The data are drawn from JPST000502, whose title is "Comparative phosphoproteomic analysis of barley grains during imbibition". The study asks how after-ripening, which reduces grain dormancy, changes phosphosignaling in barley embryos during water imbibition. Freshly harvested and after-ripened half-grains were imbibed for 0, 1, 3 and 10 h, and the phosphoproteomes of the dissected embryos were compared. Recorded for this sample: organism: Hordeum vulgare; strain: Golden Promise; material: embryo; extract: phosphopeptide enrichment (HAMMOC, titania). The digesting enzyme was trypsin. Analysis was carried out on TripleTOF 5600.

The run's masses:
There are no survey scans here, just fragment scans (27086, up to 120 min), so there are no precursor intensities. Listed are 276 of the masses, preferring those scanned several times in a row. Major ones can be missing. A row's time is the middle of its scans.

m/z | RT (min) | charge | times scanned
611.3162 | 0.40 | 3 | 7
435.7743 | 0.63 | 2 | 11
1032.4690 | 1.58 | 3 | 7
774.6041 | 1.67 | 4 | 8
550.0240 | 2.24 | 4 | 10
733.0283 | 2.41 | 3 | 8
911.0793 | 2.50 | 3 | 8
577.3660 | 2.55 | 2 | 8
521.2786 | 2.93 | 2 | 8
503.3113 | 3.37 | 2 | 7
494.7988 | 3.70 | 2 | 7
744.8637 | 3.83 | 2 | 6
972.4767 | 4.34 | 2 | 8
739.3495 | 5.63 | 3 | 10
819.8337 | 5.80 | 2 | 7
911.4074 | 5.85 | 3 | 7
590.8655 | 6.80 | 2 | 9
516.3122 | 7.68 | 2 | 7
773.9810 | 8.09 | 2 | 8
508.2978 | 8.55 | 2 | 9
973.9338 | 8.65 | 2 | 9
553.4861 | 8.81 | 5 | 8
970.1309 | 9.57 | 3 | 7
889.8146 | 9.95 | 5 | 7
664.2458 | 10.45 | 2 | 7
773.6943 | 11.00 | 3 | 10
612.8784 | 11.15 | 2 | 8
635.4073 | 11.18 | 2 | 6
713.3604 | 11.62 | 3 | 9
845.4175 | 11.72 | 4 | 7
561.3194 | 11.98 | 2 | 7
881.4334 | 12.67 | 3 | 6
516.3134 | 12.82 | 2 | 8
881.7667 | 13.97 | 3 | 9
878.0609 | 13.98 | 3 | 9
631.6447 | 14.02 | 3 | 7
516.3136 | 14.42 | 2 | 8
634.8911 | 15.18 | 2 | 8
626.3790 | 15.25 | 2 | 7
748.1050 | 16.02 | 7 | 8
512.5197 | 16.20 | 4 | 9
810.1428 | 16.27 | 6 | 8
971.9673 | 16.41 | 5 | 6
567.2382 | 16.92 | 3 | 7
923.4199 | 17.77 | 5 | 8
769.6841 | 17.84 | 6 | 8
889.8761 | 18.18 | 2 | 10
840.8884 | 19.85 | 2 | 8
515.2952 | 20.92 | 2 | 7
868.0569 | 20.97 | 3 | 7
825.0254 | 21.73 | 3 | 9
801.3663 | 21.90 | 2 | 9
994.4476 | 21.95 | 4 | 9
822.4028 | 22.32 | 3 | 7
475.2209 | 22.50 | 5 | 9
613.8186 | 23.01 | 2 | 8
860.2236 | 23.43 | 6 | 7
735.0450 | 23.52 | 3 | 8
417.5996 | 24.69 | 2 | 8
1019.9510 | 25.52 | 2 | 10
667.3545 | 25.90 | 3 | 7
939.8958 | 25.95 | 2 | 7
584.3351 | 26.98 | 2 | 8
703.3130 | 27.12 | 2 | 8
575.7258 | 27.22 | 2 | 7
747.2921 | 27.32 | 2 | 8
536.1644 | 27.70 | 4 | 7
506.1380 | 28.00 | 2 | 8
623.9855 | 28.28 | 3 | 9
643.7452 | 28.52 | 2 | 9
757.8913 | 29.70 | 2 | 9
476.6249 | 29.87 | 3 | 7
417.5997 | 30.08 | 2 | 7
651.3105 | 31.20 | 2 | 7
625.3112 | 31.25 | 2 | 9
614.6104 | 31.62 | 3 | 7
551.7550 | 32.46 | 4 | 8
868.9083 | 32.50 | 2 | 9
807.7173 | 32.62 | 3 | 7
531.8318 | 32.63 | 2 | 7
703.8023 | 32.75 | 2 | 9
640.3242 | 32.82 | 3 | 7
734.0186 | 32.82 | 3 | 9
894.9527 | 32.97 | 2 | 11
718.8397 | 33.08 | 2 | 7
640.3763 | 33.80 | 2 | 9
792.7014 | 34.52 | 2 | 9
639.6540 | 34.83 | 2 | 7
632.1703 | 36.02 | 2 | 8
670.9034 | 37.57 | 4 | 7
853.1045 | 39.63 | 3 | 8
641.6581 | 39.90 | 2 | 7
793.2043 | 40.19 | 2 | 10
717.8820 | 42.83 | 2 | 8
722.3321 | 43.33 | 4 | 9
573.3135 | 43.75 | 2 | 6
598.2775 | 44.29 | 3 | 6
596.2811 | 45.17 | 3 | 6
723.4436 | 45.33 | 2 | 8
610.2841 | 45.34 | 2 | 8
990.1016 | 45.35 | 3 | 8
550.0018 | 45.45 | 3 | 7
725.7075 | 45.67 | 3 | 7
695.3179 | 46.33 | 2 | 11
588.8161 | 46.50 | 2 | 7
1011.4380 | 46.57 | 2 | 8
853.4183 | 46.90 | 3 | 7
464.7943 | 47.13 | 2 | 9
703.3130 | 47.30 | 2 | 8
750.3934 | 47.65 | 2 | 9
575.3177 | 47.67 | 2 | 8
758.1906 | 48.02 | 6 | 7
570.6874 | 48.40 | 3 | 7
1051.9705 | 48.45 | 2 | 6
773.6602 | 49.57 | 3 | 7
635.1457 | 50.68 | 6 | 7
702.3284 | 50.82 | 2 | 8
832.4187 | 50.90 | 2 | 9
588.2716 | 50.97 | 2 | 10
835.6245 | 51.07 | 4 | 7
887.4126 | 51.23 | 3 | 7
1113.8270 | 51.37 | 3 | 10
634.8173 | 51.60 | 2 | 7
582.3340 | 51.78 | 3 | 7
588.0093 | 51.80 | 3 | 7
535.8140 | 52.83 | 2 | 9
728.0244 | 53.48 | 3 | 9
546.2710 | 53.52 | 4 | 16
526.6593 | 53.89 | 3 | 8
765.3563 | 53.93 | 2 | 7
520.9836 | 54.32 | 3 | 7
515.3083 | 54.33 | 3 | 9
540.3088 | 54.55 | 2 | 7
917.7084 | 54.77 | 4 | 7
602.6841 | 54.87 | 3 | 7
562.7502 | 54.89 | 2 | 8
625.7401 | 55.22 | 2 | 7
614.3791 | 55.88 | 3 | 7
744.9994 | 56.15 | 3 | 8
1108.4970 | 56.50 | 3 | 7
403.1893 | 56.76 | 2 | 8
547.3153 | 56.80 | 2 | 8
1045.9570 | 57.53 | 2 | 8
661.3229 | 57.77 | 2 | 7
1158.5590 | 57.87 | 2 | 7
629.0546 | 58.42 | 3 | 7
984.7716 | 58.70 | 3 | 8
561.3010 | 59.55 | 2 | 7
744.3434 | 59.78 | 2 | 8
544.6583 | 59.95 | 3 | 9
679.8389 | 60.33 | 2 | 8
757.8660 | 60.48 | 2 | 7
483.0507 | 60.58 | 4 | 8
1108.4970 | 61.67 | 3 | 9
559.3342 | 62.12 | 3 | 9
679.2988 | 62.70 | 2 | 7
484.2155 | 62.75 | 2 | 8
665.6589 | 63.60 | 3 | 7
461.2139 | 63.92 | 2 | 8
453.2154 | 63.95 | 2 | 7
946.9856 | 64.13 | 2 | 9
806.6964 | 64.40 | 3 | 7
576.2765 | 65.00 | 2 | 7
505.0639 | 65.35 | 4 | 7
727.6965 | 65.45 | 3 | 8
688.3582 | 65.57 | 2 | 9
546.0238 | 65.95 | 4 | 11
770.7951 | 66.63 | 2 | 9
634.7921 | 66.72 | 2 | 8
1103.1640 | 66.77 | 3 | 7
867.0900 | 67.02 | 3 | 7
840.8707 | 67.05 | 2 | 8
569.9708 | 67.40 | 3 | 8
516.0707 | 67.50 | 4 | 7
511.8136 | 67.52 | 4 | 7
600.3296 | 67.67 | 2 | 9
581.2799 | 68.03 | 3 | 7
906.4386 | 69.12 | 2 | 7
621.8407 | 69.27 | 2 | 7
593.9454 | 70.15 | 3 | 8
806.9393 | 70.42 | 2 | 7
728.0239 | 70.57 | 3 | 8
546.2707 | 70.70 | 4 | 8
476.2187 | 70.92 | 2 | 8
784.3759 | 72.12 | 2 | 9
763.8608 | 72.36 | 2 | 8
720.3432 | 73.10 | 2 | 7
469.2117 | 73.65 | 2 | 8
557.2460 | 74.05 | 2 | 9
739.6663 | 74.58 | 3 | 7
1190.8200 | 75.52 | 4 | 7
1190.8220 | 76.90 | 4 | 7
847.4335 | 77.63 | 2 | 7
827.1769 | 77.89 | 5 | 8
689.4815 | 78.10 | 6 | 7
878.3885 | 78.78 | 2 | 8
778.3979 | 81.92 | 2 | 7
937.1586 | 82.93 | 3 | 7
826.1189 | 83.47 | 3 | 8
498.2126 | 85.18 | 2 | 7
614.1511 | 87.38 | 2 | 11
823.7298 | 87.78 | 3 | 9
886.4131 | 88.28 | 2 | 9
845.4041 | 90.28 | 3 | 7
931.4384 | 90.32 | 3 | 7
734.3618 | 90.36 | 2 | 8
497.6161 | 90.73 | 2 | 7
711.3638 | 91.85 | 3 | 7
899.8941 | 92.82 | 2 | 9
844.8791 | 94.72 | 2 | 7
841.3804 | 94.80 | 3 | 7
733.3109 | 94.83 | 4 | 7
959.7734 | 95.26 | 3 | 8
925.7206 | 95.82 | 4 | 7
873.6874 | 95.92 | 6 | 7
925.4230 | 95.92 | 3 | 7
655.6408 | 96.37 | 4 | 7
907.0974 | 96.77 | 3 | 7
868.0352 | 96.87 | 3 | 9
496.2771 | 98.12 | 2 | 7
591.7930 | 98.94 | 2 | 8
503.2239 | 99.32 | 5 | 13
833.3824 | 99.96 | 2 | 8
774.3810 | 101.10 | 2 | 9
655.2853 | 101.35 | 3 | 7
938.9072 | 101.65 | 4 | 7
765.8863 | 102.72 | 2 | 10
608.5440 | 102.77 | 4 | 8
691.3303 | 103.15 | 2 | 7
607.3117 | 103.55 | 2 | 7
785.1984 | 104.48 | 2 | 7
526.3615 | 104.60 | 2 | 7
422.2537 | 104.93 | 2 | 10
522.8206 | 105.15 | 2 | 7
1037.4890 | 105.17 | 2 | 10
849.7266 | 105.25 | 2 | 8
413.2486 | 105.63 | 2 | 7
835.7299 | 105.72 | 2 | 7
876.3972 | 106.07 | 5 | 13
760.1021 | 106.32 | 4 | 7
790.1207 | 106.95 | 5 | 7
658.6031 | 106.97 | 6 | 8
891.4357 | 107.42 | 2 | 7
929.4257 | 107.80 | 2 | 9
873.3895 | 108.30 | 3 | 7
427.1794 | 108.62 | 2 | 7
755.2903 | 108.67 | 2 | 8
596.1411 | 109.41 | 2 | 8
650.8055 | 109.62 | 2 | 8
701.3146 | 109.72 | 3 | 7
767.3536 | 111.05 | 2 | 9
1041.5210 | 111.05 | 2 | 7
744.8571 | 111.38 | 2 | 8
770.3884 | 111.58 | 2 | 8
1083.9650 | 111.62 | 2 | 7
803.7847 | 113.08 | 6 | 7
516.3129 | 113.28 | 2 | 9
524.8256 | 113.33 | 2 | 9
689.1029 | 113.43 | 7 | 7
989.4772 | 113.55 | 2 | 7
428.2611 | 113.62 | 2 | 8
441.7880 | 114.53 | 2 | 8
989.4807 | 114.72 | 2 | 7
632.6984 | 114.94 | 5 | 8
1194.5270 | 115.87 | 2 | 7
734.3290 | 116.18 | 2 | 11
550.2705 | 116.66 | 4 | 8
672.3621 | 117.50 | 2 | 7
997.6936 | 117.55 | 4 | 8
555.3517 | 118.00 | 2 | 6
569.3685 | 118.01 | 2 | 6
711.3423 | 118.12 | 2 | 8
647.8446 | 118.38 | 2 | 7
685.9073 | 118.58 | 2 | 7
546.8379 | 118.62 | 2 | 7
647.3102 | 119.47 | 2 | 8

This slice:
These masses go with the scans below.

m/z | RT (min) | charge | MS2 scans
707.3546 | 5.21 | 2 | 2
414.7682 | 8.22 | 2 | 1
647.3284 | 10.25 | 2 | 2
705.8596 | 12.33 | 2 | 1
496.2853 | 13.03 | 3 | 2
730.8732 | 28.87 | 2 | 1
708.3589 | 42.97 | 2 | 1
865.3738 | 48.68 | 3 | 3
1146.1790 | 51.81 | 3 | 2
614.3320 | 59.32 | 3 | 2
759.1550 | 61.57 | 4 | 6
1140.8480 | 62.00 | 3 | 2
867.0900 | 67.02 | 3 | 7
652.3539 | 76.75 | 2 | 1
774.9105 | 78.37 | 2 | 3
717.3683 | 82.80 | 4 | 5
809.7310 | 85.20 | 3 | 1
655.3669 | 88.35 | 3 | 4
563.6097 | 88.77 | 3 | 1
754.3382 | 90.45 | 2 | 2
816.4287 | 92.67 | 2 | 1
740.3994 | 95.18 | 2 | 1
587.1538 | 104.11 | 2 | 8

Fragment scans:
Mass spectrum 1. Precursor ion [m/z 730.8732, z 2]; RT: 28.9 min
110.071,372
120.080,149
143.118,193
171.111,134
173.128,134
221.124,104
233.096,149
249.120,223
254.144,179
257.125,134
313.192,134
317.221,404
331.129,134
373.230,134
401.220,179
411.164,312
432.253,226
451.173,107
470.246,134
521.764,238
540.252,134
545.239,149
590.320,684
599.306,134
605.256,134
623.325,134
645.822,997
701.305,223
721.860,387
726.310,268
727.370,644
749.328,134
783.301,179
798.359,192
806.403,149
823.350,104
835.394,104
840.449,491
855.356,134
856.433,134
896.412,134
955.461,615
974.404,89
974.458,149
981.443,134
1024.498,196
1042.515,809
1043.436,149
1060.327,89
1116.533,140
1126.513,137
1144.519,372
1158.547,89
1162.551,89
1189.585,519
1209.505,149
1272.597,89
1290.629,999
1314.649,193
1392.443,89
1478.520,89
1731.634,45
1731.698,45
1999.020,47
Possible sequences: {"AVTFSDLHSADGLK": "99%"}
Peak assignments:
110.071,372 immonium H
120.080,149 immonium F
143.118,193 a2
171.111,134 b2
173.128,134 none
221.124,104 none
233.096,149 none
249.120,223 none
254.144,179 none
257.125,134 none
313.192,134 none
317.221,404 y3
331.129,134 none
373.230,134 none
401.220,179 b4-H2O
411.164,312 internal HSAD
432.253,226 y4
451.173,107 none
470.246,134 none
521.764,238 y10++
540.252,134 none
545.239,149 none
590.320,684 y6
599.306,134 none
605.256,134 none
623.325,134 none
645.822,997 y12++
701.305,223 none
721.860,387 p-H2O++
726.310,268 none
727.370,644 y7
749.328,134 none
783.301,179 none
798.359,192 none
806.403,149 none
823.350,104 none
835.394,104 none
840.449,491 y8
855.356,134 none
856.433,134 none
896.412,134 none
955.461,615 none
974.404,89 none
974.458,149 none
981.443,134 none
1024.498,196 y10-H2O
1042.515,809 y10
1043.436,149 none
1060.327,89 none
1116.533,140 a11
1126.513,137 b11-H2O
1144.519,372 b11
1158.547,89 none
1162.551,89 none
1189.585,519 y11
1209.505,149 none
1272.597,89 y12-H2O
1290.629,999 y12
1314.649,193 b13
1392.443,89 none
1478.520,89 none
1731.634,45 none
1731.698,45 none
1999.020,47 none

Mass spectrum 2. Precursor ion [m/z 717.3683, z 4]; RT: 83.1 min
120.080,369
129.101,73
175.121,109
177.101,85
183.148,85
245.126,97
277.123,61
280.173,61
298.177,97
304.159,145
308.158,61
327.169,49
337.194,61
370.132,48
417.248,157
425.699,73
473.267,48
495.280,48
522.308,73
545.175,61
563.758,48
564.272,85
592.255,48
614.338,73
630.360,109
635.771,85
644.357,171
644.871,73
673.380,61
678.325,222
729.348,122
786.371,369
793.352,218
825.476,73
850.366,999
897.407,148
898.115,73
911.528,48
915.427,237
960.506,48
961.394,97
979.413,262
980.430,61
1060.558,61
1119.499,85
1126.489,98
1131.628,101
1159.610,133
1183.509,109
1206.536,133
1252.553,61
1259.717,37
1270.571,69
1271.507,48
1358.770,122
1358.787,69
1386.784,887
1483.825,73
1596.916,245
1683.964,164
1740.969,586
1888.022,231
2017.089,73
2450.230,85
Possible sequences: {"QSTLITRWVVEGLISKEDWPSS[+79.9663]VR": "30%", "QSTLITRWVVEGLISKEDWPS[+79.9663]SVR": "25%"}
Peak assignments (first sequence):
120.080,369 none
129.101,73 none
175.121,109 y1
177.101,85 none
183.148,85 none
245.126,97 none
277.123,61 none
280.173,61 none
298.177,97 none
304.159,145 none
308.158,61 none
327.169,49 none
337.194,61 none
370.132,48 none
417.248,157 none
425.699,73 none
473.267,48 none
495.280,48 none
522.308,73 none
545.175,61 none
563.758,48 none
564.272,85 none
592.255,48 y9++
614.338,73 none
630.360,109 none
635.771,85 y10++
644.357,171 b6
644.871,73 none
673.380,61 none
678.325,222 none
729.348,122 none
786.371,369 none
793.352,218 y6-H2O
825.476,73 none
850.366,999 none
897.407,148 none
898.115,73 b23+++
911.528,48 none
915.427,237 none
960.506,48 none
961.394,97 none
979.413,262 none
980.430,61 none
1060.558,61 none
1119.499,85 none
1126.489,98 none
1131.628,101 none
1159.610,133 none
1183.509,109 y9
1206.536,133 none
1252.553,61 y10-H2O
1259.717,37 none
1270.571,69 y10
1271.507,48 none
1358.770,122 none
1358.787,69 none
1386.784,887 none
1483.825,73 b13
1596.916,245 b14
1683.964,164 b15
1740.969,586 none
1888.022,231 none
2017.089,73 none
2450.230,85 none

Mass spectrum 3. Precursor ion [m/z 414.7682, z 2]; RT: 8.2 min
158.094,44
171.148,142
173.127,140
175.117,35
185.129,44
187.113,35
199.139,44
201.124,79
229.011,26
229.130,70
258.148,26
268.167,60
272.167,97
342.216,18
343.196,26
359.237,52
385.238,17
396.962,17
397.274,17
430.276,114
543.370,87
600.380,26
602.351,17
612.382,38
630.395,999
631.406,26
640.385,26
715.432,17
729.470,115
Possible sequences: {"VVSLAIAR": "99%"}
Peak assignments:
158.094,44 y1-NH3
171.148,142 a2
173.127,140 internal SL-CO
175.117,35 y1
185.129,44 internal LA
187.113,35 none
199.139,44 none
201.124,79 internal SL
229.011,26 none
229.130,70 y2-NH3
258.148,26 none
268.167,60 b3-H2O
272.167,97 none
342.216,18 y3-NH3
343.196,26 none
359.237,52 y3
385.238,17 none
396.962,17 none
397.274,17 none
430.276,114 y4
543.370,87 y5
600.380,26 none
602.351,17 none
612.382,38 y6-H2O
630.395,999 y6
631.406,26 none
640.385,26 none
715.432,17 none
729.470,115 y7

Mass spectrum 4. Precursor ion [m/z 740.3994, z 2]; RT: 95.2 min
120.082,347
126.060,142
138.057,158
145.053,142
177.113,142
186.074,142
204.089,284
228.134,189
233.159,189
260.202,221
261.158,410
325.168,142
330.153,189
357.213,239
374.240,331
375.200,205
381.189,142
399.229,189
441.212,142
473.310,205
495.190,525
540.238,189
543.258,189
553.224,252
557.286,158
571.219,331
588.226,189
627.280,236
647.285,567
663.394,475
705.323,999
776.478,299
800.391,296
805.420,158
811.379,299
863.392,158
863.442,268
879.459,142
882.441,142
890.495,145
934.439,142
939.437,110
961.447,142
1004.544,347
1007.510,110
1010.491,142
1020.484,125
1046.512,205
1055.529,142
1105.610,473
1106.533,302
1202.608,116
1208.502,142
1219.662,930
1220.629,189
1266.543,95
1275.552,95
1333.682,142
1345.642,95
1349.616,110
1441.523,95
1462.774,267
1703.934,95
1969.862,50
Possible sequences: {"IFNTNNLW[+3.9949]VNLK": "90%"}
Peak assignments:
120.082,347 immonium F
126.060,142 none
138.057,158 none
145.053,142 none
177.113,142 none
186.074,142 none
204.089,284 none
228.134,189 none
233.159,189 none
260.202,221 y2
261.158,410 b2
325.168,142 none
330.153,189 none
357.213,239 y3-NH3
374.240,331 y3
375.200,205 b3
381.189,142 none
399.229,189 none
441.212,142 none
473.310,205 y4
495.190,525 none
540.238,189 none
543.258,189 none
553.224,252 none
557.286,158 none
571.219,331 none
588.226,189 none
627.280,236 none
647.285,567 none
663.394,475 y5
705.323,999 none
776.478,299 y6
800.391,296 b7-NH3
805.420,158 none
811.379,299 none
863.392,158 none
863.442,268 none
879.459,142 none
882.441,142 none
890.495,145 y7
934.439,142 none
939.437,110 none
961.447,142 none
1004.544,347 y8
1007.510,110 b8
1010.491,142 none
1020.484,125 none
1046.512,205 none
1055.529,142 none
1105.610,473 y9
1106.533,302 none
1202.608,116 b10-H2O
1208.502,142 none
1219.662,930 y10
1220.629,189 b10
1266.543,95 none
1275.552,95 none
1333.682,142 b11
1345.642,95 none
1349.616,110 none
1441.523,95 none
1462.774,267 none
1703.934,95 none
1969.862,50 none

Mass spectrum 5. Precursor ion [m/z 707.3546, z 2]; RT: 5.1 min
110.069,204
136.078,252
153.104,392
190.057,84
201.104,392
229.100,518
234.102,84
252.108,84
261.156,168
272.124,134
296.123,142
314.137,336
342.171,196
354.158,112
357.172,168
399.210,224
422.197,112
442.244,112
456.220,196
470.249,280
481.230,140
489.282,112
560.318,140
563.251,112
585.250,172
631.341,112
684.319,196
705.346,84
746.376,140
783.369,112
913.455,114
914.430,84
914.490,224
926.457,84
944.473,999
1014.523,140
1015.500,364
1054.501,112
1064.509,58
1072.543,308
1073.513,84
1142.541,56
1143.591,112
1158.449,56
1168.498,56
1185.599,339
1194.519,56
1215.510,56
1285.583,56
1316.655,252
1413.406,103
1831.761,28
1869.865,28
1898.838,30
Possible sequences: {"PMLGAPTDAAEVNK": "99%"}
Peak assignments:
110.069,204 none
136.078,252 none
153.104,392 none
190.057,84 none
201.104,392 a2
229.100,518 b2
234.102,84 none
252.108,84 none
261.156,168 y2
272.124,134 internal AAE
296.123,142 internal PTD-H2O
314.137,336 internal PTD
342.171,196 none
354.158,112 none
357.172,168 none
399.210,224 b4
422.197,112 none
442.244,112 none
456.220,196 none
470.249,280 b5
481.230,140 none
489.282,112 none
560.318,140 none
563.251,112 none
585.250,172 internal PTDAAE
631.341,112 y6
684.319,196 none
705.346,84 none
746.376,140 y7
783.369,112 b8
913.455,114 none
914.430,84 none
914.490,224 none
926.457,84 y9-H2O
944.473,999 y9
1014.523,140 none
1015.500,364 y10
1054.501,112 b11
1064.509,58 none
1072.543,308 y11
1073.513,84 none
1142.541,56 none
1143.591,112 none
1158.449,56 none
1168.498,56 none
1185.599,339 y12
1194.519,56 none
1215.510,56 none
1285.583,56 none
1316.655,252 y13
1413.406,103 none
1831.761,28 none
1869.865,28 none
1898.838,30 none

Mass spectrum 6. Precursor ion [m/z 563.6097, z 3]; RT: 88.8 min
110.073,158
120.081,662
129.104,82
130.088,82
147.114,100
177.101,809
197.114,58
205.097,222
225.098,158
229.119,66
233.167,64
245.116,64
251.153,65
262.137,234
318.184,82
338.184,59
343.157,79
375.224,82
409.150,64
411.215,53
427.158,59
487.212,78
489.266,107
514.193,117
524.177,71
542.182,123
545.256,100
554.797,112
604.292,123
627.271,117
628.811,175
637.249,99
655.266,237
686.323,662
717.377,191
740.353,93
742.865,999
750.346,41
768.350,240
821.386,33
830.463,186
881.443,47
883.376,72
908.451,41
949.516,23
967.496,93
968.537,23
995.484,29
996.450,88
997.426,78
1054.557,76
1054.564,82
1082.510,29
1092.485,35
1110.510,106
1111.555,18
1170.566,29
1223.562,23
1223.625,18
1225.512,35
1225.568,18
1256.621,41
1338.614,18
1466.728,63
Possible sequences: {"GFLDSDSHLLDNIDK": "99%"}
Peak assignments:
110.073,158 immonium H
120.081,662 immonium F
129.104,82 y1-H2O
130.088,82 y1-NH3
147.114,100 y1
177.101,809 a2
197.114,58 none
205.097,222 b2
225.098,158 internal SH
229.119,66 internal LD
233.167,64 none
245.116,64 y2-NH3
251.153,65 none
262.137,234 y2
318.184,82 b3
338.184,59 internal SHL
343.157,79 none
375.224,82 y3
409.150,64 none
411.215,53 none
427.158,59 internal SDSH
487.212,78 none
489.266,107 y4
514.193,117 none
524.177,71 none
542.182,123 none
545.256,100 none
554.797,112 none
604.292,123 y5
627.271,117 none
628.811,175 y11++
637.249,99 none
655.266,237 none
686.323,662 y12++
717.377,191 y6
740.353,93 none
742.865,999 y13++
750.346,41 none
768.350,240 none
821.386,33 none
830.463,186 y7
881.443,47 none
883.376,72 none
908.451,41 none
949.516,23 y8-H2O
967.496,93 none
968.537,23 none
995.484,29 none
996.450,88 none
997.426,78 none
1054.557,76 y9
1054.564,82 none
1082.510,29 none
1092.485,35 none
1110.510,106 none
1111.555,18 none
1170.566,29 none
1223.562,23 none
1223.625,18 none
1225.512,35 none
1225.568,18 none
1256.621,41 y11
1338.614,18 none
1466.728,63 y13-H2O

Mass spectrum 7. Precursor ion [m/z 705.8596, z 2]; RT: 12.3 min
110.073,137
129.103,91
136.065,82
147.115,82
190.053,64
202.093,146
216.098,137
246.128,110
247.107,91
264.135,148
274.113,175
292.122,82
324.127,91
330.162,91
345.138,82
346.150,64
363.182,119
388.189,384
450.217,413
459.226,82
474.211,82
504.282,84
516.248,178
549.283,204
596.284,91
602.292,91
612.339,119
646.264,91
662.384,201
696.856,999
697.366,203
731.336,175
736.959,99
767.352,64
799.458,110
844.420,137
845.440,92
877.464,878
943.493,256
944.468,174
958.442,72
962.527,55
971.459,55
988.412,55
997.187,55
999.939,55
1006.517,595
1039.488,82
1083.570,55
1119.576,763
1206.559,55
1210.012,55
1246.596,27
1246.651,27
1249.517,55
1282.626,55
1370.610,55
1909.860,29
Possible sequences: {"QYLESQIVSTDK": "99%"}
Peak assignments:
110.073,137 none
129.103,91 y1-H2O
136.065,82 none
147.115,82 y1
190.053,64 none
202.093,146 none
216.098,137 internal SQ
246.128,110 none
247.107,91 none
264.135,148 a2
274.113,175 b2-H2O
292.122,82 none
324.127,91 none
330.162,91 none
345.138,82 internal ESQ
346.150,64 none
363.182,119 y3
388.189,384 b3-NH3
450.217,413 y4
459.226,82 none
474.211,82 none
504.282,84 none
516.248,178 b4-H2O
549.283,204 y5
596.284,91 none
602.292,91 none
612.339,119 none
646.264,91 none
662.384,201 y6
696.856,999 p-H2O++
697.366,203 none
731.336,175 b6-H2O
736.959,99 none
767.352,64 none
799.458,110 none
844.420,137 b7-H2O
845.440,92 none
877.464,878 y8
943.493,256 b8-H2O
944.468,174 b8-NH3
958.442,72 none
962.527,55 none
971.459,55 none
988.412,55 none
997.187,55 none
999.939,55 none
1006.517,595 y9
1039.488,82 none
1083.570,55 none
1119.576,763 y10
1206.559,55 none
1210.012,55 none
1246.596,27 b11-H2O
1246.651,27 none
1249.517,55 none
1282.626,55 none
1370.610,55 none
1909.860,29 none

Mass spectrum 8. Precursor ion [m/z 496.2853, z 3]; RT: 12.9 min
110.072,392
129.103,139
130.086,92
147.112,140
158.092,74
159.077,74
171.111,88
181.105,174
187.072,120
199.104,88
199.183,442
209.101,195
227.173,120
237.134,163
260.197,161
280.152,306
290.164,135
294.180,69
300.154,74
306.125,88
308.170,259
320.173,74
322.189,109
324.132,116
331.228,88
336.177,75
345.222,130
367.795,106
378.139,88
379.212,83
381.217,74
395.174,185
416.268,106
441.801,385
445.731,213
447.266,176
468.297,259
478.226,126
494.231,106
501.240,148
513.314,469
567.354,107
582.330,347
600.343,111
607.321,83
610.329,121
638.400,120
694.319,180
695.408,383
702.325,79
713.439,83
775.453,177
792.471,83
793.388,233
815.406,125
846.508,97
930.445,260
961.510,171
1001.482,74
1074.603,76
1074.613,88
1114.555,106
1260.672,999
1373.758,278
Possible sequences: {"IIGELDAHAVHAIK": "99%"}
Peak assignments:
110.072,392 immonium H
129.103,139 y1-H2O
130.086,92 y1-NH3
147.112,140 y1
158.092,74 none
159.077,74 none
171.111,88 none
181.105,174 none
187.072,120 none
199.104,88 none
199.183,442 a2
209.101,195 none
227.173,120 b2
237.134,163 none
260.197,161 y2
280.152,306 none
290.164,135 none
294.180,69 none
300.154,74 internal IGE
306.125,88 none
308.170,259 internal HAV
320.173,74 none
322.189,109 internal HAI
324.132,116 internal DAH
331.228,88 y3
336.177,75 none
345.222,130 none
367.795,106 none
378.139,88 none
379.212,83 none
381.217,74 none
395.174,185 none
416.268,106 none
441.801,385 none
445.731,213 none
447.266,176 none
468.297,259 y4
478.226,126 none
494.231,106 none
501.240,148 none
513.314,469 none
567.354,107 y5
582.330,347 none
600.343,111 none
607.321,83 none
610.329,121 none
638.400,120 y6
694.319,180 none
695.408,383 none
702.325,79 none
713.439,83 none
775.453,177 y7
792.471,83 none
793.388,233 none
815.406,125 none
846.508,97 y8
930.445,260 none
961.510,171 y9
1001.482,74 none
1074.603,76 y10
1074.613,88 none
1114.555,106 none
1260.672,999 y12
1373.758,278 y13

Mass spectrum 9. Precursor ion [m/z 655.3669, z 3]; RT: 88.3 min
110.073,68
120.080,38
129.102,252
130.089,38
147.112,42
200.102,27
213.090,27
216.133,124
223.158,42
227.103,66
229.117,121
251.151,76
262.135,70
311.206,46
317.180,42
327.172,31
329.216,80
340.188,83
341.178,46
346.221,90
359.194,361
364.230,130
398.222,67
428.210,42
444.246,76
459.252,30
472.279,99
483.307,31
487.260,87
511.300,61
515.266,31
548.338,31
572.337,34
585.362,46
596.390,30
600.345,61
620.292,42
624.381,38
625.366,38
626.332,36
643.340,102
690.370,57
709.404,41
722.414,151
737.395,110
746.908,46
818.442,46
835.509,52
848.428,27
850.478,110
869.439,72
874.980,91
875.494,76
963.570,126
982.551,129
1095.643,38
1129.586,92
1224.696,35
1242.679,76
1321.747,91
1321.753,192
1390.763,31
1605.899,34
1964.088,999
Possible sequences: {"SKLDAQPELFIHIIPDK": "99%"}
Peak assignments:
110.073,68 immonium H
120.080,38 immonium F
129.102,252 y1-H2O
130.089,38 y1-NH3
147.112,42 y1
200.102,27 internal AQ
213.090,27 none
216.133,124 b2
223.158,42 none
227.103,66 internal PE
229.117,121 internal LD
251.151,76 internal IH
262.135,70 y2
311.206,46 b3-H2O
317.180,42 none
327.172,31 none
329.216,80 b3
340.188,83 internal PEL
341.178,46 y3-H2O
346.221,90 none
359.194,361 y3
364.230,130 none
398.222,67 none
428.210,42 none
444.246,76 b4
459.252,30 none
472.279,99 y4
483.307,31 none
487.260,87 none
511.300,61 internal LFIH
515.266,31 none
548.338,31 y9++
572.337,34 none
585.362,46 y5
596.390,30 none
600.345,61 none
620.292,42 none
624.381,38 none
625.366,38 none
626.332,36 none
643.340,102 b6
690.370,57 b12++
709.404,41 none
722.414,151 y6
737.395,110 internal PELFIH
746.908,46 b13++
818.442,46 y14++
835.509,52 y7
848.428,27 none
850.478,110 none
869.439,72 b8
874.980,91 y15++
875.494,76 none
963.570,126 none
982.551,129 p++
1095.643,38 y9
1129.586,92 b10
1224.696,35 y10
1242.679,76 b11
1321.747,91 none
1321.753,192 y11
1390.763,31 none
1605.899,34 b14
1964.088,999 p

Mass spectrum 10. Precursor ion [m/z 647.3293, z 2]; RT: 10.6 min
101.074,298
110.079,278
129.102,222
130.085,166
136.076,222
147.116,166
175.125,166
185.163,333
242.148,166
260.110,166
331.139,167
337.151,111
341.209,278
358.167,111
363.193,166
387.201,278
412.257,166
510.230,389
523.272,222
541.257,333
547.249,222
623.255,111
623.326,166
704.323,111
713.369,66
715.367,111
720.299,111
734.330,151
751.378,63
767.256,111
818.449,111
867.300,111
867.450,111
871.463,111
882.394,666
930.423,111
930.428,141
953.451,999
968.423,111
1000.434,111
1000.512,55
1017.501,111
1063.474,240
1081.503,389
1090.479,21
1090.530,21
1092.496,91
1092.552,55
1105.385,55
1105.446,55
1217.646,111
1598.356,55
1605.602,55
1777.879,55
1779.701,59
Possible sequences: {"VLQAMQLM[+15.9949]TDK": "98%"}
Peak assignments:
101.074,298 none
110.079,278 none
129.102,222 y1-H2O
130.085,166 y1-NH3
136.076,222 none
147.116,166 y1
175.125,166 none
185.163,333 a2
242.148,166 none
260.110,166 internal MQ
331.139,167 none
337.151,111 none
341.209,278 none
358.167,111 none
363.193,166 y3
387.201,278 none
412.257,166 b4
510.230,389 y4
523.272,222 none
541.257,333 y9++
547.249,222 none
623.255,111 none
623.326,166 none
704.323,111 none
713.369,66 none
715.367,111 none
720.299,111 none
734.330,151 y6-NH3
751.378,63 y6
767.256,111 none
818.449,111 none
867.300,111 none
867.450,111 none
871.463,111 none
882.394,666 y7
930.423,111 none
930.428,141 none
953.451,999 y8
968.423,111 none
1000.434,111 none
1000.512,55 none
1017.501,111 none
1063.474,240 y9-H2O
1081.503,389 y9
1090.479,21 none
1090.530,21 none
1092.496,91 none
1092.552,55 none
1105.385,55 none
1105.446,55 none
1217.646,111 none
1598.356,55 none
1605.602,55 none
1777.879,55 none
1779.701,59 none

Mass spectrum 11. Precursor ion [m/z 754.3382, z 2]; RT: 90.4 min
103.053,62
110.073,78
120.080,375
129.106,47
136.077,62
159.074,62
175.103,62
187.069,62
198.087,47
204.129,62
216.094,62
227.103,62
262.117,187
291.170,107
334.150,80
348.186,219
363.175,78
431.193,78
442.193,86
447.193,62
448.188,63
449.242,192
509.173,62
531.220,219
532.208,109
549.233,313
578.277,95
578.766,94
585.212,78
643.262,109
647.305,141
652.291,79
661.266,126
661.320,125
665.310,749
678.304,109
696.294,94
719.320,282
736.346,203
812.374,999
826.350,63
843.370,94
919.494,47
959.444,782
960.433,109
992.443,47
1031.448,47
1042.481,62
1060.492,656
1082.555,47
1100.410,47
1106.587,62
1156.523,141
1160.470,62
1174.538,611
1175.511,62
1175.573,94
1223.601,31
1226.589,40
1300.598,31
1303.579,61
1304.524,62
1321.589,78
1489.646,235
Possible sequences: {"DAFNTFFSETGSGK": "99%"}
Peak assignments:
103.053,62 none
110.073,78 none
120.080,375 immonium F
129.106,47 none
136.077,62 none
159.074,62 a2
175.103,62 none
187.069,62 b2
198.087,47 none
204.129,62 none
216.094,62 none
227.103,62 none
262.117,187 internal FN
291.170,107 y3
334.150,80 none
348.186,219 y4
363.175,78 none
431.193,78 none
442.193,86 none
447.193,62 none
448.188,63 b4
449.242,192 y5
509.173,62 none
531.220,219 b5-H2O
532.208,109 b5-NH3
549.233,313 b5
578.277,95 y6
578.766,94 y11-H2O++
585.212,78 none
643.262,109 none
647.305,141 y7-H2O
652.291,79 y12-H2O++
661.266,126 none
661.320,125 none
665.310,749 y7
678.304,109 none
696.294,94 b6
719.320,282 none
736.346,203 none
812.374,999 y8
826.350,63 b7-NH3
843.370,94 b7
919.494,47 none
959.444,782 y9
960.433,109 none
992.443,47 none
1031.448,47 none
1042.481,62 y10-H2O
1060.492,656 y10
1082.555,47 none
1100.410,47 none
1106.587,62 none
1156.523,141 y11-H2O
1160.470,62 b10
1174.538,611 y11
1175.511,62 none
1175.573,94 none
1223.601,31 none
1226.589,40 none
1300.598,31 none
1303.579,61 y12-H2O
1304.524,62 b12
1321.589,78 y12
1489.646,235 none

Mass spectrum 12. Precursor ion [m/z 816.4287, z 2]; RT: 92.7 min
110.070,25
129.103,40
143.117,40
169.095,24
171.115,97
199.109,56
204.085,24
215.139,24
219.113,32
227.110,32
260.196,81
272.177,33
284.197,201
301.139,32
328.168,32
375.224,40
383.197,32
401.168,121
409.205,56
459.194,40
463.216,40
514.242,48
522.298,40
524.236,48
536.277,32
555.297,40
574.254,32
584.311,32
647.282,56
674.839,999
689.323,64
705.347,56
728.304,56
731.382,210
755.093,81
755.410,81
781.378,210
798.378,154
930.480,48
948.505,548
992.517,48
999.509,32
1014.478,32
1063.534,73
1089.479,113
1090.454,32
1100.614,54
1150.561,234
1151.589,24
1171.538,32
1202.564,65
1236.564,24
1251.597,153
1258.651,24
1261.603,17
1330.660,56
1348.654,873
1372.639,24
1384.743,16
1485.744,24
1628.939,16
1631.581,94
Possible sequences: {"AVIPTSDPETVFDIK": "99%"}
Peak assignments:
110.070,25 none
129.103,40 y1-H2O
143.117,40 a2
169.095,24 none
171.115,97 b2
199.109,56 internal PT
204.085,24 none
215.139,24 none
219.113,32 none
227.110,32 none
260.196,81 y2
272.177,33 none
284.197,201 b3
301.139,32 none
328.168,32 none
375.224,40 y3
383.197,32 none
401.168,121 internal PTSD
409.205,56 none
459.194,40 none
463.216,40 internal TVFD
514.242,48 none
522.298,40 y4
524.236,48 none
536.277,32 none
555.297,40 none
574.254,32 none
584.311,32 none
647.282,56 none
674.839,999 y12++
689.323,64 none
705.347,56 none
728.304,56 none
731.382,210 y13++
755.093,81 none
755.410,81 none
781.378,210 none
798.378,154 none
930.480,48 y8-H2O
948.505,548 y8
992.517,48 none
999.509,32 none
1014.478,32 none
1063.534,73 y9
1089.479,113 none
1090.454,32 none
1100.614,54 none
1150.561,234 y10
1151.589,24 none
1171.538,32 none
1202.564,65 none
1236.564,24 none
1251.597,153 y11
1258.651,24 none
1261.603,17 none
1330.660,56 y12-H2O
1348.654,873 y12
1372.639,24 b13
1384.743,16 none
1485.744,24 b14
1628.939,16 none
1631.581,94 none

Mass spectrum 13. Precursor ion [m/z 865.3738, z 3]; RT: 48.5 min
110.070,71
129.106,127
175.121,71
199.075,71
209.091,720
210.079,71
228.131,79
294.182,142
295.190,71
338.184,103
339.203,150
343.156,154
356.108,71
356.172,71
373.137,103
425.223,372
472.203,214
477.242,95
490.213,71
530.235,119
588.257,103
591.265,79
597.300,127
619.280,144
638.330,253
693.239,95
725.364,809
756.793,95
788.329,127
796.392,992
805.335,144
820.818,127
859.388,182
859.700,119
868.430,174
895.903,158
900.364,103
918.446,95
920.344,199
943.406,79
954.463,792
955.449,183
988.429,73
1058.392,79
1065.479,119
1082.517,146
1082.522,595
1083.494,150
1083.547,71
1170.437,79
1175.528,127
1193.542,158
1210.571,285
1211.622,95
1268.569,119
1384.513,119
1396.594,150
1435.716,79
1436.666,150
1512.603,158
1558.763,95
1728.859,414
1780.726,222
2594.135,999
Possible sequences: {"VQDEFGEDSS[+79.9663]PLQQSAASNVSYR": "80%", "VQDEFGEDS[+79.9663]SPLQQSAASNVSYR": "20%"}
Peak assignments (first sequence):
110.070,71 none
129.106,127 none
175.121,71 y1
199.075,71 none
209.091,720 none
210.079,71 none
228.131,79 b2
294.182,142 none
295.190,71 none
338.184,103 y2
339.203,150 internal PLQ
343.156,154 b3
356.108,71 none
356.172,71 none
373.137,103 internal QDE
425.223,372 none
472.203,214 b4
477.242,95 none
490.213,71 none
530.235,119 none
588.257,103 none
591.265,79 none
597.300,127 none
619.280,144 b5
638.330,253 y5
693.239,95 none
725.364,809 y6
756.793,95 none
788.329,127 none
796.392,992 y7
805.335,144 b7
820.818,127 none
859.388,182 none
859.700,119 p-NH3+++
868.430,174 none
895.903,158 none
900.364,103 none
918.446,95 none
920.344,199 none
943.406,79 none
954.463,792 y9
955.449,183 none
988.429,73 y18++
1058.392,79 none
1065.479,119 y10-NH3
1082.517,146 none
1082.522,595 y10
1083.494,150 none
1083.547,71 none
1170.437,79 none
1175.528,127 none
1193.542,158 y11-NH3
1210.571,285 y11
1211.622,95 none
1268.569,119 none
1384.513,119 b12
1396.594,150 none
1435.716,79 none
1436.666,150 none
1512.603,158 b13
1558.763,95 none
1728.859,414 none
1780.726,222 b16-H2O
2594.135,999 none

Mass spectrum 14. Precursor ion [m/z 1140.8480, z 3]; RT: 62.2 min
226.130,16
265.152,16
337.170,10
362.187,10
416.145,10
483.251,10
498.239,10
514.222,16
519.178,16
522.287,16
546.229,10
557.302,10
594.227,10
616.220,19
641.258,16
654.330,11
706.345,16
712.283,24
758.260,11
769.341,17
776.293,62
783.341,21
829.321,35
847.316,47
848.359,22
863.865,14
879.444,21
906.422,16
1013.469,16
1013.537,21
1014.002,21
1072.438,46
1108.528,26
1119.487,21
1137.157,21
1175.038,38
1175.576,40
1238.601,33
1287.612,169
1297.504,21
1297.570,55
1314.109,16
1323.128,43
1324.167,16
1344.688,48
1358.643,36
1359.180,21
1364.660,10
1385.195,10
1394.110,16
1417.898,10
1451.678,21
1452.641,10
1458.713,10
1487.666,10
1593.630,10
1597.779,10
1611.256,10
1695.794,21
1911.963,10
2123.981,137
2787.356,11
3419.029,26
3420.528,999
Possible sequences: {"AM[+15.9949]DGQDAAAPQPGAPPPHPSS[+79.9663]PLTQQAMELEGK": "75%", "AM[+15.9949]DGQDAAAPQPGAPPPHPS[+79.9663]SPLTQQAMELEGK": "15%"}
Peak assignments (first sequence):
226.130,16 none
265.152,16 none
337.170,10 none
362.187,10 none
416.145,10 internal DGQD
483.251,10 none
498.239,10 none
514.222,16 none
519.178,16 b5
522.287,16 none
546.229,10 none
557.302,10 y5-H2O
594.227,10 none
616.220,19 none
641.258,16 b7-CH4SO
654.330,11 none
706.345,16 y6
712.283,24 none
758.260,11 none
769.341,17 none
776.293,62 b8
783.341,21 none
829.321,35 b9-H2O
847.316,47 b9
848.359,22 none
863.865,14 none
879.444,21 none
906.422,16 none
1013.469,16 none
1013.537,21 none
1014.002,21 none
1072.438,46 b11
1108.528,26 none
1119.487,21 none
1137.157,21 none
1175.038,38 y22++
1175.576,40 none
1238.601,33 y24-H3PO4++
1287.612,169 y24++
1297.504,21 none
1297.570,55 b14
1314.109,16 y25-H2O++
1323.128,43 y25++
1324.167,16 none
1344.688,48 y12
1358.643,36 y26++
1359.180,21 none
1364.660,10 none
1385.195,10 none
1394.110,16 none
1417.898,10 none
1451.678,21 y28++
1452.641,10 none
1458.713,10 none
1487.666,10 none
1593.630,10 none
1597.779,10 y15-H3PO4
1611.256,10 none
1695.794,21 y15
1911.963,10 none
2123.981,137 y19
2787.356,11 y27
3419.029,26 none
3420.528,999 p

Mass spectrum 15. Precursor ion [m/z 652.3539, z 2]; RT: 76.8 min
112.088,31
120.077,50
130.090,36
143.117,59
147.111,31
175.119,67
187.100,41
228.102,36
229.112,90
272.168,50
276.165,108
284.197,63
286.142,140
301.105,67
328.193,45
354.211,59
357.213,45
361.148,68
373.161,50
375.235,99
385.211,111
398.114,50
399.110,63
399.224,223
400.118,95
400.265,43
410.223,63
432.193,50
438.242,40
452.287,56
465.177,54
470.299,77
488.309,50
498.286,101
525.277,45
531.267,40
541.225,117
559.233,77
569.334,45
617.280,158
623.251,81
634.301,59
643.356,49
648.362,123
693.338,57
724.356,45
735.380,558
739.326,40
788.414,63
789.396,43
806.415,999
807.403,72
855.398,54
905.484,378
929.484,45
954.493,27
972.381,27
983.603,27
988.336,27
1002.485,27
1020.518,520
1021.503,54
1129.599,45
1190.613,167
Possible sequences: {"LGLDVASC[+57.0215]LVTR": "99%"}
Peak assignments:
112.088,31 immonium R-NH3
120.077,50 none
130.090,36 none
143.117,59 a2
147.111,31 none
175.119,67 y1
187.100,41 none
228.102,36 none
229.112,90 none
272.168,50 none
276.165,108 y2
284.197,63 b3
286.142,140 none
301.105,67 none
328.193,45 none
354.211,59 none
357.213,45 none
361.148,68 none
373.161,50 none
375.235,99 y3
385.211,111 none
398.114,50 none
399.110,63 none
399.224,223 b4
400.118,95 none
400.265,43 none
410.223,63 none
432.193,50 internal ASC[+57.0215]L
438.242,40 none
452.287,56 none
465.177,54 none
470.299,77 y4-H2O
488.309,50 none
498.286,101 b5
525.277,45 none
531.267,40 none
541.225,117 none
559.233,77 none
569.334,45 b6
617.280,158 none
623.251,81 none
634.301,59 none
643.356,49 p-H2O++
648.362,123 y5
693.338,57 none
724.356,45 none
735.380,558 y6
739.326,40 none
788.414,63 y7-H2O
789.396,43 y7-NH3
806.415,999 y7
807.403,72 none
855.398,54 none
905.484,378 y8
929.484,45 b9
954.493,27 none
972.381,27 none
983.603,27 none
988.336,27 none
1002.485,27 y9-H2O
1020.518,520 y9
1021.503,54 none
1129.599,45 b11
1190.613,167 y11

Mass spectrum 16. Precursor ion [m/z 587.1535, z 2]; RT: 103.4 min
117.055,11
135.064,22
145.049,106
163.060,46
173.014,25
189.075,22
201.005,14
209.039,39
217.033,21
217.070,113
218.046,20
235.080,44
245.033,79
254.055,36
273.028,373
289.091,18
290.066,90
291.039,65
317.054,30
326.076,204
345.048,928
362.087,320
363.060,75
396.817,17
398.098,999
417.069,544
Possible sequences: no reliable match

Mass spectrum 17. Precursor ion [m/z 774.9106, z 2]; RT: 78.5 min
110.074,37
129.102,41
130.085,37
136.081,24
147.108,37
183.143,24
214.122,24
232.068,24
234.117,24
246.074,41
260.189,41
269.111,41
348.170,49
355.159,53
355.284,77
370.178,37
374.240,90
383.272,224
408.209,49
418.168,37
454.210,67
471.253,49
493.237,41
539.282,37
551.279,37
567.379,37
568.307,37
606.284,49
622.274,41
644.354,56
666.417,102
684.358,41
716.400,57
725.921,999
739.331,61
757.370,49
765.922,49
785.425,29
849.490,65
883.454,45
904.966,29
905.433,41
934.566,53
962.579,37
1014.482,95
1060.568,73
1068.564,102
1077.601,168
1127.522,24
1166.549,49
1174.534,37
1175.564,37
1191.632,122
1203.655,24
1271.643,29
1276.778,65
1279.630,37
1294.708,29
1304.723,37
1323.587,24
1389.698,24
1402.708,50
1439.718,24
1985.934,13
Possible sequences: {"RLIPSVS[+79.9663]NIDNLK": "70%", "RLIPS[+79.9663]VSNIDNLK": "25%"}
Peak assignments (first sequence):
110.074,37 none
129.102,41 y1-H2O
130.085,37 y1-NH3
136.081,24 none
147.108,37 none
183.143,24 none
214.122,24 none
232.068,24 none
234.117,24 none
246.074,41 none
260.189,41 none
269.111,41 none
348.170,49 none
355.159,53 none
355.284,77 a3
370.178,37 none
374.240,90 y3
383.272,224 b3
408.209,49 b7-H2O++
418.168,37 none
454.210,67 none
471.253,49 y4-H2O
493.237,41 none
539.282,37 none
551.279,37 none
567.379,37 none
568.307,37 none
606.284,49 none
622.274,41 none
644.354,56 none
666.417,102 b6
684.358,41 none
716.400,57 y6
725.921,999 p-H3PO4++
739.331,61 none
757.370,49 none
765.922,49 none
785.425,29 y7-H3PO4
849.490,65 b8-H3PO4
883.454,45 none
904.966,29 none
905.433,41 none
934.566,53 none
962.579,37 b9-H3PO4
1014.482,95 none
1060.568,73 b9
1068.564,102 y10-H3PO4
1077.601,168 b10-H3PO4
1127.522,24 none
1166.549,49 y10
1174.534,37 none
1175.564,37 b10
1191.632,122 b11-H3PO4
1203.655,24 none
1271.643,29 none
1276.778,65 none
1279.630,37 y11
1294.708,29 none
1304.723,37 b12-H3PO4
1323.587,24 none
1389.698,24 none
1402.708,50 b12
1439.718,24 none
1985.934,13 none

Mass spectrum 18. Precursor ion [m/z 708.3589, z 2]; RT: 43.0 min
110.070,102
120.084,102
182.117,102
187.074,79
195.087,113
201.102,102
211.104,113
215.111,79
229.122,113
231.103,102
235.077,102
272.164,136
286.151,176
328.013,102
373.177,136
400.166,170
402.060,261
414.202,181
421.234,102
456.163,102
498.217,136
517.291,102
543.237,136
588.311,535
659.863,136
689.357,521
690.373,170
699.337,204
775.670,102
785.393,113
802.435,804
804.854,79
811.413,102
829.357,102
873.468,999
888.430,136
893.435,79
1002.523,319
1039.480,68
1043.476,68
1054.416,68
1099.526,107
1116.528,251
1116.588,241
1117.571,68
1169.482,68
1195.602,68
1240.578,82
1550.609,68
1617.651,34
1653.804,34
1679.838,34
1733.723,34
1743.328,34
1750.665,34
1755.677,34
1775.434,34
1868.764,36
Possible sequences: {"DALNEALTGEVQR": "99%"}
Peak assignments:
110.070,102 none
120.084,102 none
182.117,102 none
187.074,79 b2
195.087,113 none
201.102,102 none
211.104,113 none
215.111,79 none
229.122,113 none
231.103,102 none
235.077,102 none
272.164,136 a3
286.151,176 y2-NH3
328.013,102 none
373.177,136 none
400.166,170 none
402.060,261 none
414.202,181 b4
421.234,102 none
456.163,102 none
498.217,136 none
517.291,102 none
543.237,136 b5
588.311,535 y5
659.863,136 none
689.357,521 y6
690.373,170 none
699.337,204 none
775.670,102 none
785.393,113 none
802.435,804 y7
804.854,79 none
811.413,102 none
829.357,102 none
873.468,999 y8
888.430,136 none
893.435,79 none
1002.523,319 y9
1039.480,68 none
1043.476,68 none
1054.416,68 none
1099.526,107 y10-NH3
1116.528,251 none
1116.588,241 none
1117.571,68 none
1169.482,68 none
1195.602,68 none
1240.578,82 none
1550.609,68 none
1617.651,34 none
1653.804,34 none
1679.838,34 none
1733.723,34 none
1743.328,34 none
1750.665,34 none
1755.677,34 none
1775.434,34 none
1868.764,36 none

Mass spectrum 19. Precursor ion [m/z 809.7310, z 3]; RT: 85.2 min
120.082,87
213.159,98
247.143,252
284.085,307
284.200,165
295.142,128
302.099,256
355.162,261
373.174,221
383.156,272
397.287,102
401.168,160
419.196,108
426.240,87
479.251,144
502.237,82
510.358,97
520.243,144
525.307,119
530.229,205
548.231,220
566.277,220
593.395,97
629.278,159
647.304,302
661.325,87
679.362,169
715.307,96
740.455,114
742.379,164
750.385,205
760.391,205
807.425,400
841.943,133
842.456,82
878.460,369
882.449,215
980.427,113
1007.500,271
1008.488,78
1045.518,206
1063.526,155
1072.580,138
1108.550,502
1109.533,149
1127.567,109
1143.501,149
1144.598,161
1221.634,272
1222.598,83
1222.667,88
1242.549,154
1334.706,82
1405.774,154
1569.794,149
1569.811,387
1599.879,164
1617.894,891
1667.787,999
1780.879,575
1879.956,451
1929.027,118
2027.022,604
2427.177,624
Possible sequences: {"EGDVFVIPAGSIVYSANTHRS[+79.9663]K": "70%", "EGDVFVIPAGSIVYSANT[+79.9663]HRSK": "10%", "EGDVFVIPAGSIVYS[+79.9663]ANTHRSK": "10%"}
Peak assignments (first sequence):
120.082,87 immonium F
213.159,98 none
247.143,252 internal VF
284.085,307 b3-H2O
284.200,165 none
295.142,128 none
302.099,256 b3
355.162,261 none
373.174,221 a4
383.156,272 b4-H2O
397.287,102 none
401.168,160 b4
419.196,108 internal GDVF
426.240,87 none
479.251,144 none
502.237,82 none
510.358,97 none
520.243,144 a5
525.307,119 internal PAGSIV
530.229,205 b5-H2O
548.231,220 b5
566.277,220 none
593.395,97 none
629.278,159 none
647.304,302 b6
661.325,87 none
679.362,169 none
715.307,96 none
740.455,114 none
742.379,164 b7-H2O
750.385,205 none
760.391,205 b7
807.425,400 none
841.943,133 y16-H3PO4++
842.456,82 none
878.460,369 none
882.449,215 y8-H3PO4
980.427,113 y8
1007.500,271 none
1008.488,78 none
1045.518,206 y9-H3PO4
1063.526,155 y19++
1072.580,138 none
1108.550,502 none
1109.533,149 none
1127.567,109 none
1143.501,149 y9
1144.598,161 y10-H3PO4
1221.634,272 none
1222.598,83 none
1222.667,88 none
1242.549,154 y10
1334.706,82 none
1405.774,154 none
1569.794,149 none
1569.811,387 y15-H3PO4
1599.879,164 none
1617.894,891 none
1667.787,999 y15
1780.879,575 y16
1879.956,451 y17
1929.027,118 y18-H3PO4
2027.022,604 y18
2427.177,624 p
Probably mixed in: LVALLTEAGAISGSTSK, 2+, precursor 809.46. Ions: b2 213.159, b3 284.200, y6 566.277, y7 679.362, b7 740.455, y9 807.425, y10 878.460, y11 1007.500, y12 1108.550, y13 1221.634

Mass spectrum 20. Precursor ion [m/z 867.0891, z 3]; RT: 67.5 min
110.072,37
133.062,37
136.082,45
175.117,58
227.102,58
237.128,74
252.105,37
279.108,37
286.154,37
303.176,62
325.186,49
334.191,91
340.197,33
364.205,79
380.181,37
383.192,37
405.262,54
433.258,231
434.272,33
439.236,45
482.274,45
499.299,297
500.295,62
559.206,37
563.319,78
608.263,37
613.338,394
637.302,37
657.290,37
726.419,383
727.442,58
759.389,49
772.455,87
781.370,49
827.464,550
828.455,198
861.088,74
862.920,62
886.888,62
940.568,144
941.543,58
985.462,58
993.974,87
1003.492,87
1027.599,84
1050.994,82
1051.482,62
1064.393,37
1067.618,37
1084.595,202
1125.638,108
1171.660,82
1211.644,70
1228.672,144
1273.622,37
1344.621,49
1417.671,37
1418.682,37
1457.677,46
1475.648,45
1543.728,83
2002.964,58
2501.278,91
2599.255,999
Possible sequences: {"PVHVPELS[+79.9663]SGGSGSGSGSLTLNPVQR": "35%", "PVHVPELSSGGS[+79.9663]GSGSGSLTLNPVQR": "30%", "PVHVPELSS[+79.9663]GGSGSGSGSLTLNPVQR": "25%", "PVHVPELSSGGSGS[+79.9663]GSGSLTLNPVQR": "10%"}
Peak assignments (first sequence):
110.072,37 immonium H
133.062,37 none
136.082,45 none
175.117,58 y1
227.102,58 internal PE
237.128,74 none
252.105,37 none
279.108,37 none
286.154,37 y2-NH3
303.176,62 y2
325.186,49 internal LNP
334.191,91 b3
340.197,33 none
364.205,79 none
380.181,37 none
383.192,37 none
405.262,54 a4
433.258,231 b4
434.272,33 none
439.236,45 none
482.274,45 y4-NH3
499.299,297 y4
500.295,62 none
559.206,37 none
563.319,78 none
608.263,37 none
613.338,394 y5
637.302,37 b14-H3PO4++
657.290,37 none
726.419,383 y6
727.442,58 none
759.389,49 none
772.455,87 none
781.370,49 b18-H3PO4++
827.464,550 y7
828.455,198 none
861.088,74 p-H2O+++
862.920,62 none
886.888,62 b19++
940.568,144 y8
941.543,58 none
985.462,58 none
993.974,87 b21++
1003.492,87 none
1027.599,84 y9
1050.994,82 b22++
1051.482,62 none
1064.393,37 none
1067.618,37 none
1084.595,202 y10
1125.638,108 none
1171.660,82 y11
1211.644,70 y12-NH3
1228.672,144 y12
1273.622,37 b14-H3PO4
1344.621,49 none
1417.671,37 b16-H3PO4
1418.682,37 b16-H3PO4 isotope
1457.677,46 none
1475.648,45 none
1543.728,83 none
2002.964,58 b22-H3PO4
2501.278,91 none
2599.255,999 p

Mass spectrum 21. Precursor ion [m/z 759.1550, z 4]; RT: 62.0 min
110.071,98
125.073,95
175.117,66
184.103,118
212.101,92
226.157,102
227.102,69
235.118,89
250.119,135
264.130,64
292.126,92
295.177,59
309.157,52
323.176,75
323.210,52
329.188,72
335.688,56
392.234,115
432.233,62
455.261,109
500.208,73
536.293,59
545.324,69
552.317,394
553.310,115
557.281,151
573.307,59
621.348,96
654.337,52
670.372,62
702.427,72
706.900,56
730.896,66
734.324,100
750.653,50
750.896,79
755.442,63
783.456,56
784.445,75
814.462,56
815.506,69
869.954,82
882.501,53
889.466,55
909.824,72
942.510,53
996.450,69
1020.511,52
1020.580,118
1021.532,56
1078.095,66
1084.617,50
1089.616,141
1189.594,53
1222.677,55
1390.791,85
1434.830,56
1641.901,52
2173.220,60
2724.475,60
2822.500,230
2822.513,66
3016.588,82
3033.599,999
Possible sequences: {"NPPPGAPHLIVTTPEIEGLRPKS[+79.9663]PPPKN": "55%", "NPPPGAPHLIVTT[+79.9663]PEIEGLRPKSPPPKN": "25%", "NPPPGAPHLIVT[+79.9663]TPEIEGLRPKSPPPKN": "5%"}
Peak assignments (first sequence):
110.071,98 immonium H
125.073,95 none
175.117,66 none
184.103,118 none
212.101,92 b2
226.157,102 none
227.102,69 none
235.118,89 none
250.119,135 none
264.130,64 none
292.126,92 b3-NH3
295.177,59 none
309.157,52 b3
323.176,75 none
323.210,52 internal PPK
329.188,72 none
335.688,56 none
392.234,115 none
432.233,62 b9-H2O++
455.261,109 y4
500.208,73 none
536.293,59 none
545.324,69 none
552.317,394 y5
553.310,115 none
557.281,151 internal PPGAPH
573.307,59 none
621.348,96 y6-H3PO4
654.337,52 none
670.372,62 none
702.427,72 none
706.900,56 none
730.896,66 none
734.324,100 none
750.653,50 none
750.896,79 none
755.442,63 none
783.456,56 none
784.445,75 none
814.462,56 none
815.506,69 none
869.954,82 y15++
882.501,53 none
889.466,55 none
909.824,72 none
942.510,53 none
996.450,69 none
1020.511,52 y18++
1020.580,118 none
1021.532,56 none
1078.095,66 none
1084.617,50 y20-H3PO4++
1089.616,141 none
1189.594,53 none
1222.677,55 none
1390.791,85 none
1434.830,56 none
1641.901,52 none
2173.220,60 none
2724.475,60 y26-H3PO4
2822.500,230 y26
2822.513,66 none
3016.588,82 none
3033.599,999 p

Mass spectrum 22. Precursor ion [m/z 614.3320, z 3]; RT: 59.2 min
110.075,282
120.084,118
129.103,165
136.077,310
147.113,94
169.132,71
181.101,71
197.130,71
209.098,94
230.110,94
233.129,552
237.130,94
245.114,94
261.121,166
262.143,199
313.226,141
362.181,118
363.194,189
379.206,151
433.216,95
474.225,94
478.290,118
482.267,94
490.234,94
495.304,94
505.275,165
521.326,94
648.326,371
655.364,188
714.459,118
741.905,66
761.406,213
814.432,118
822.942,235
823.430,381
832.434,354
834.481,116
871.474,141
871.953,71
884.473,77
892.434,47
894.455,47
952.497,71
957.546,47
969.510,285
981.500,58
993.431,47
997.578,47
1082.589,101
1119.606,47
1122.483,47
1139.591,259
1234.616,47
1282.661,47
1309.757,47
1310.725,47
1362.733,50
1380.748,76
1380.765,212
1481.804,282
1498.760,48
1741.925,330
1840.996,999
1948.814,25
Possible sequences: {"VPYTAGIGLHAIGVETDK": "99%"}
Peak assignments:
110.075,282 immonium H
120.084,118 none
129.103,165 y1-H2O
136.077,310 immonium Y
147.113,94 y1
169.132,71 a2
181.101,71 none
197.130,71 b2
209.098,94 none
230.110,94 none
233.129,552 none
237.130,94 none
245.114,94 y2-NH3
261.121,166 none
262.143,199 y2
313.226,141 none
362.181,118 none
363.194,189 y3
379.206,151 none
433.216,95 none
474.225,94 y4-H2O
478.290,118 none
482.267,94 none
490.234,94 internal PYTAG
495.304,94 none
505.275,165 b10++
521.326,94 none
648.326,371 y6
655.364,188 y13++
714.459,118 none
741.905,66 none
761.406,213 y7
814.432,118 y8-H2O
822.942,235 y16++
823.430,381 none
832.434,354 y8
834.481,116 none
871.474,141 y17++
871.953,71 none
884.473,77 none
892.434,47 none
894.455,47 none
952.497,71 y9-NH3
957.546,47 none
969.510,285 y9
981.500,58 none
993.431,47 none
997.578,47 none
1082.589,101 y10
1119.606,47 none
1122.483,47 none
1139.591,259 y11
1234.616,47 none
1282.661,47 none
1309.757,47 none
1310.725,47 none
1362.733,50 y14-H2O
1380.748,76 y14
1380.765,212 none
1481.804,282 y15
1498.760,48 none
1741.925,330 y17
1840.996,999 p
1948.814,25 none

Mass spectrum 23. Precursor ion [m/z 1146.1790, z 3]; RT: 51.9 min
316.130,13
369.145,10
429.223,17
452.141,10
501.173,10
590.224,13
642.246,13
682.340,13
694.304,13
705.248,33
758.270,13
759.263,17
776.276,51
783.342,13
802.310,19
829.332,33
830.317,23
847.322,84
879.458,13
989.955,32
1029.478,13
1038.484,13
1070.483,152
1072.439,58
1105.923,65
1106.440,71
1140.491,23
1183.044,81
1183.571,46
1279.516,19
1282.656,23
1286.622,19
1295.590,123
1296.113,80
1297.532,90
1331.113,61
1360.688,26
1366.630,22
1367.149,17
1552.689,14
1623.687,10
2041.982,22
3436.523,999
Possible sequences: {"AM[+15.9949]DGQDAAAPQPGAPPPHPSS[+79.9663]PLTQQAM[+15.9949]ELEGK": "70%", "AM[+15.9949]DGQDAAAPQPGAPPPHPS[+79.9663]SPLTQQAM[+15.9949]ELEGK": "15%"}
Peak assignments (first sequence):
316.130,13 none
369.145,10 none
429.223,17 internal PPPH
452.141,10 none
501.173,10 b5-H2O
590.224,13 none
642.246,13 none
682.340,13 none
694.304,13 none
705.248,33 b7
758.270,13 b8-H2O
759.263,17 b8-NH3
776.276,51 b8
783.342,13 none
802.310,19 none
829.332,33 none
830.317,23 none
847.322,84 b9
879.458,13 none
989.955,32 b21-H3PO4++
1029.478,13 none
1038.484,13 b22-H3PO4++
1070.483,152 y19++
1072.439,58 b11
1105.923,65 none
1106.440,71 none
1140.491,23 p-NH3+++
1183.044,81 y22++
1183.571,46 none
1279.516,19 b14-H2O
1282.656,23 none
1286.622,19 y24-H2O++
1295.590,123 y24++
1296.113,80 none
1297.532,90 b14
1331.113,61 y25++
1360.688,26 y12
1366.630,22 y26++
1367.149,17 none
1552.689,14 b30++
1623.687,10 none
2041.982,22 y19-H3PO4
3436.523,999 none

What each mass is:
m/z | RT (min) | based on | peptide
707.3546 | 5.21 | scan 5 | PMLGAPTDAAEVNK
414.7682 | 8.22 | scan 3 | VVSLAIAR
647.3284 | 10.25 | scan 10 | VLQAMQLM[+15.9949]TDK
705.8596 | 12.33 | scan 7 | QYLESQIVSTDK
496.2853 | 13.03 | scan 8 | IIGELDAHAVHAIK
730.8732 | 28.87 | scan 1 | AVTFSDLHSADGLK
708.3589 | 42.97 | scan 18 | DALNEALTGEVQR
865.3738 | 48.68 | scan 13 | VQDEFGEDSS[+79.9663]PLQQSAASNVSYR (site uncertain)
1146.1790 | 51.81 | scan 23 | AM[+15.9949]DGQDAAAPQPGAPPPHPSS[+79.9663]PLTQQAM[+15.9949]ELEGK (site uncertain)
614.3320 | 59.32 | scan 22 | VPYTAGIGLHAIGVETDK
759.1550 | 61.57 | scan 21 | NPPPGAPHLIVTTPEIEGLRPKS[+79.9663]PPPKN (site uncertain)
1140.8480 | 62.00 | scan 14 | AM[+15.9949]DGQDAAAPQPGAPPPHPSS[+79.9663]PLTQQAMELEGK (site uncertain)
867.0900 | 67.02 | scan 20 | PVHVPELS[+79.9663]SGGSGSGSGSLTLNPVQR (site uncertain)
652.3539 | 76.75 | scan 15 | LGLDVASC[+57.0215]LVTR
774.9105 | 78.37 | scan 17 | RLIPSVS[+79.9663]NIDNLK (site uncertain)
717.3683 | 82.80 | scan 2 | QSTLITRWVVEGLISKEDWPSS[+79.9663]VR (only a guess)
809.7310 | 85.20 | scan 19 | EGDVFVIPAGSIVYSANTHRS[+79.9663]K (site uncertain)
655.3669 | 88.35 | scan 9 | SKLDAQPELFIHIIPDK
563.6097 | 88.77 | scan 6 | GFLDSDSHLLDNIDK
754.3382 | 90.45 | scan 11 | DAFNTFFSETGSGK
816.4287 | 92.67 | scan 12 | AVIPTSDPETVFDIK
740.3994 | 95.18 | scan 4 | IFNTNNLW[+3.9949]VNLK
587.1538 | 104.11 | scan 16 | not assigned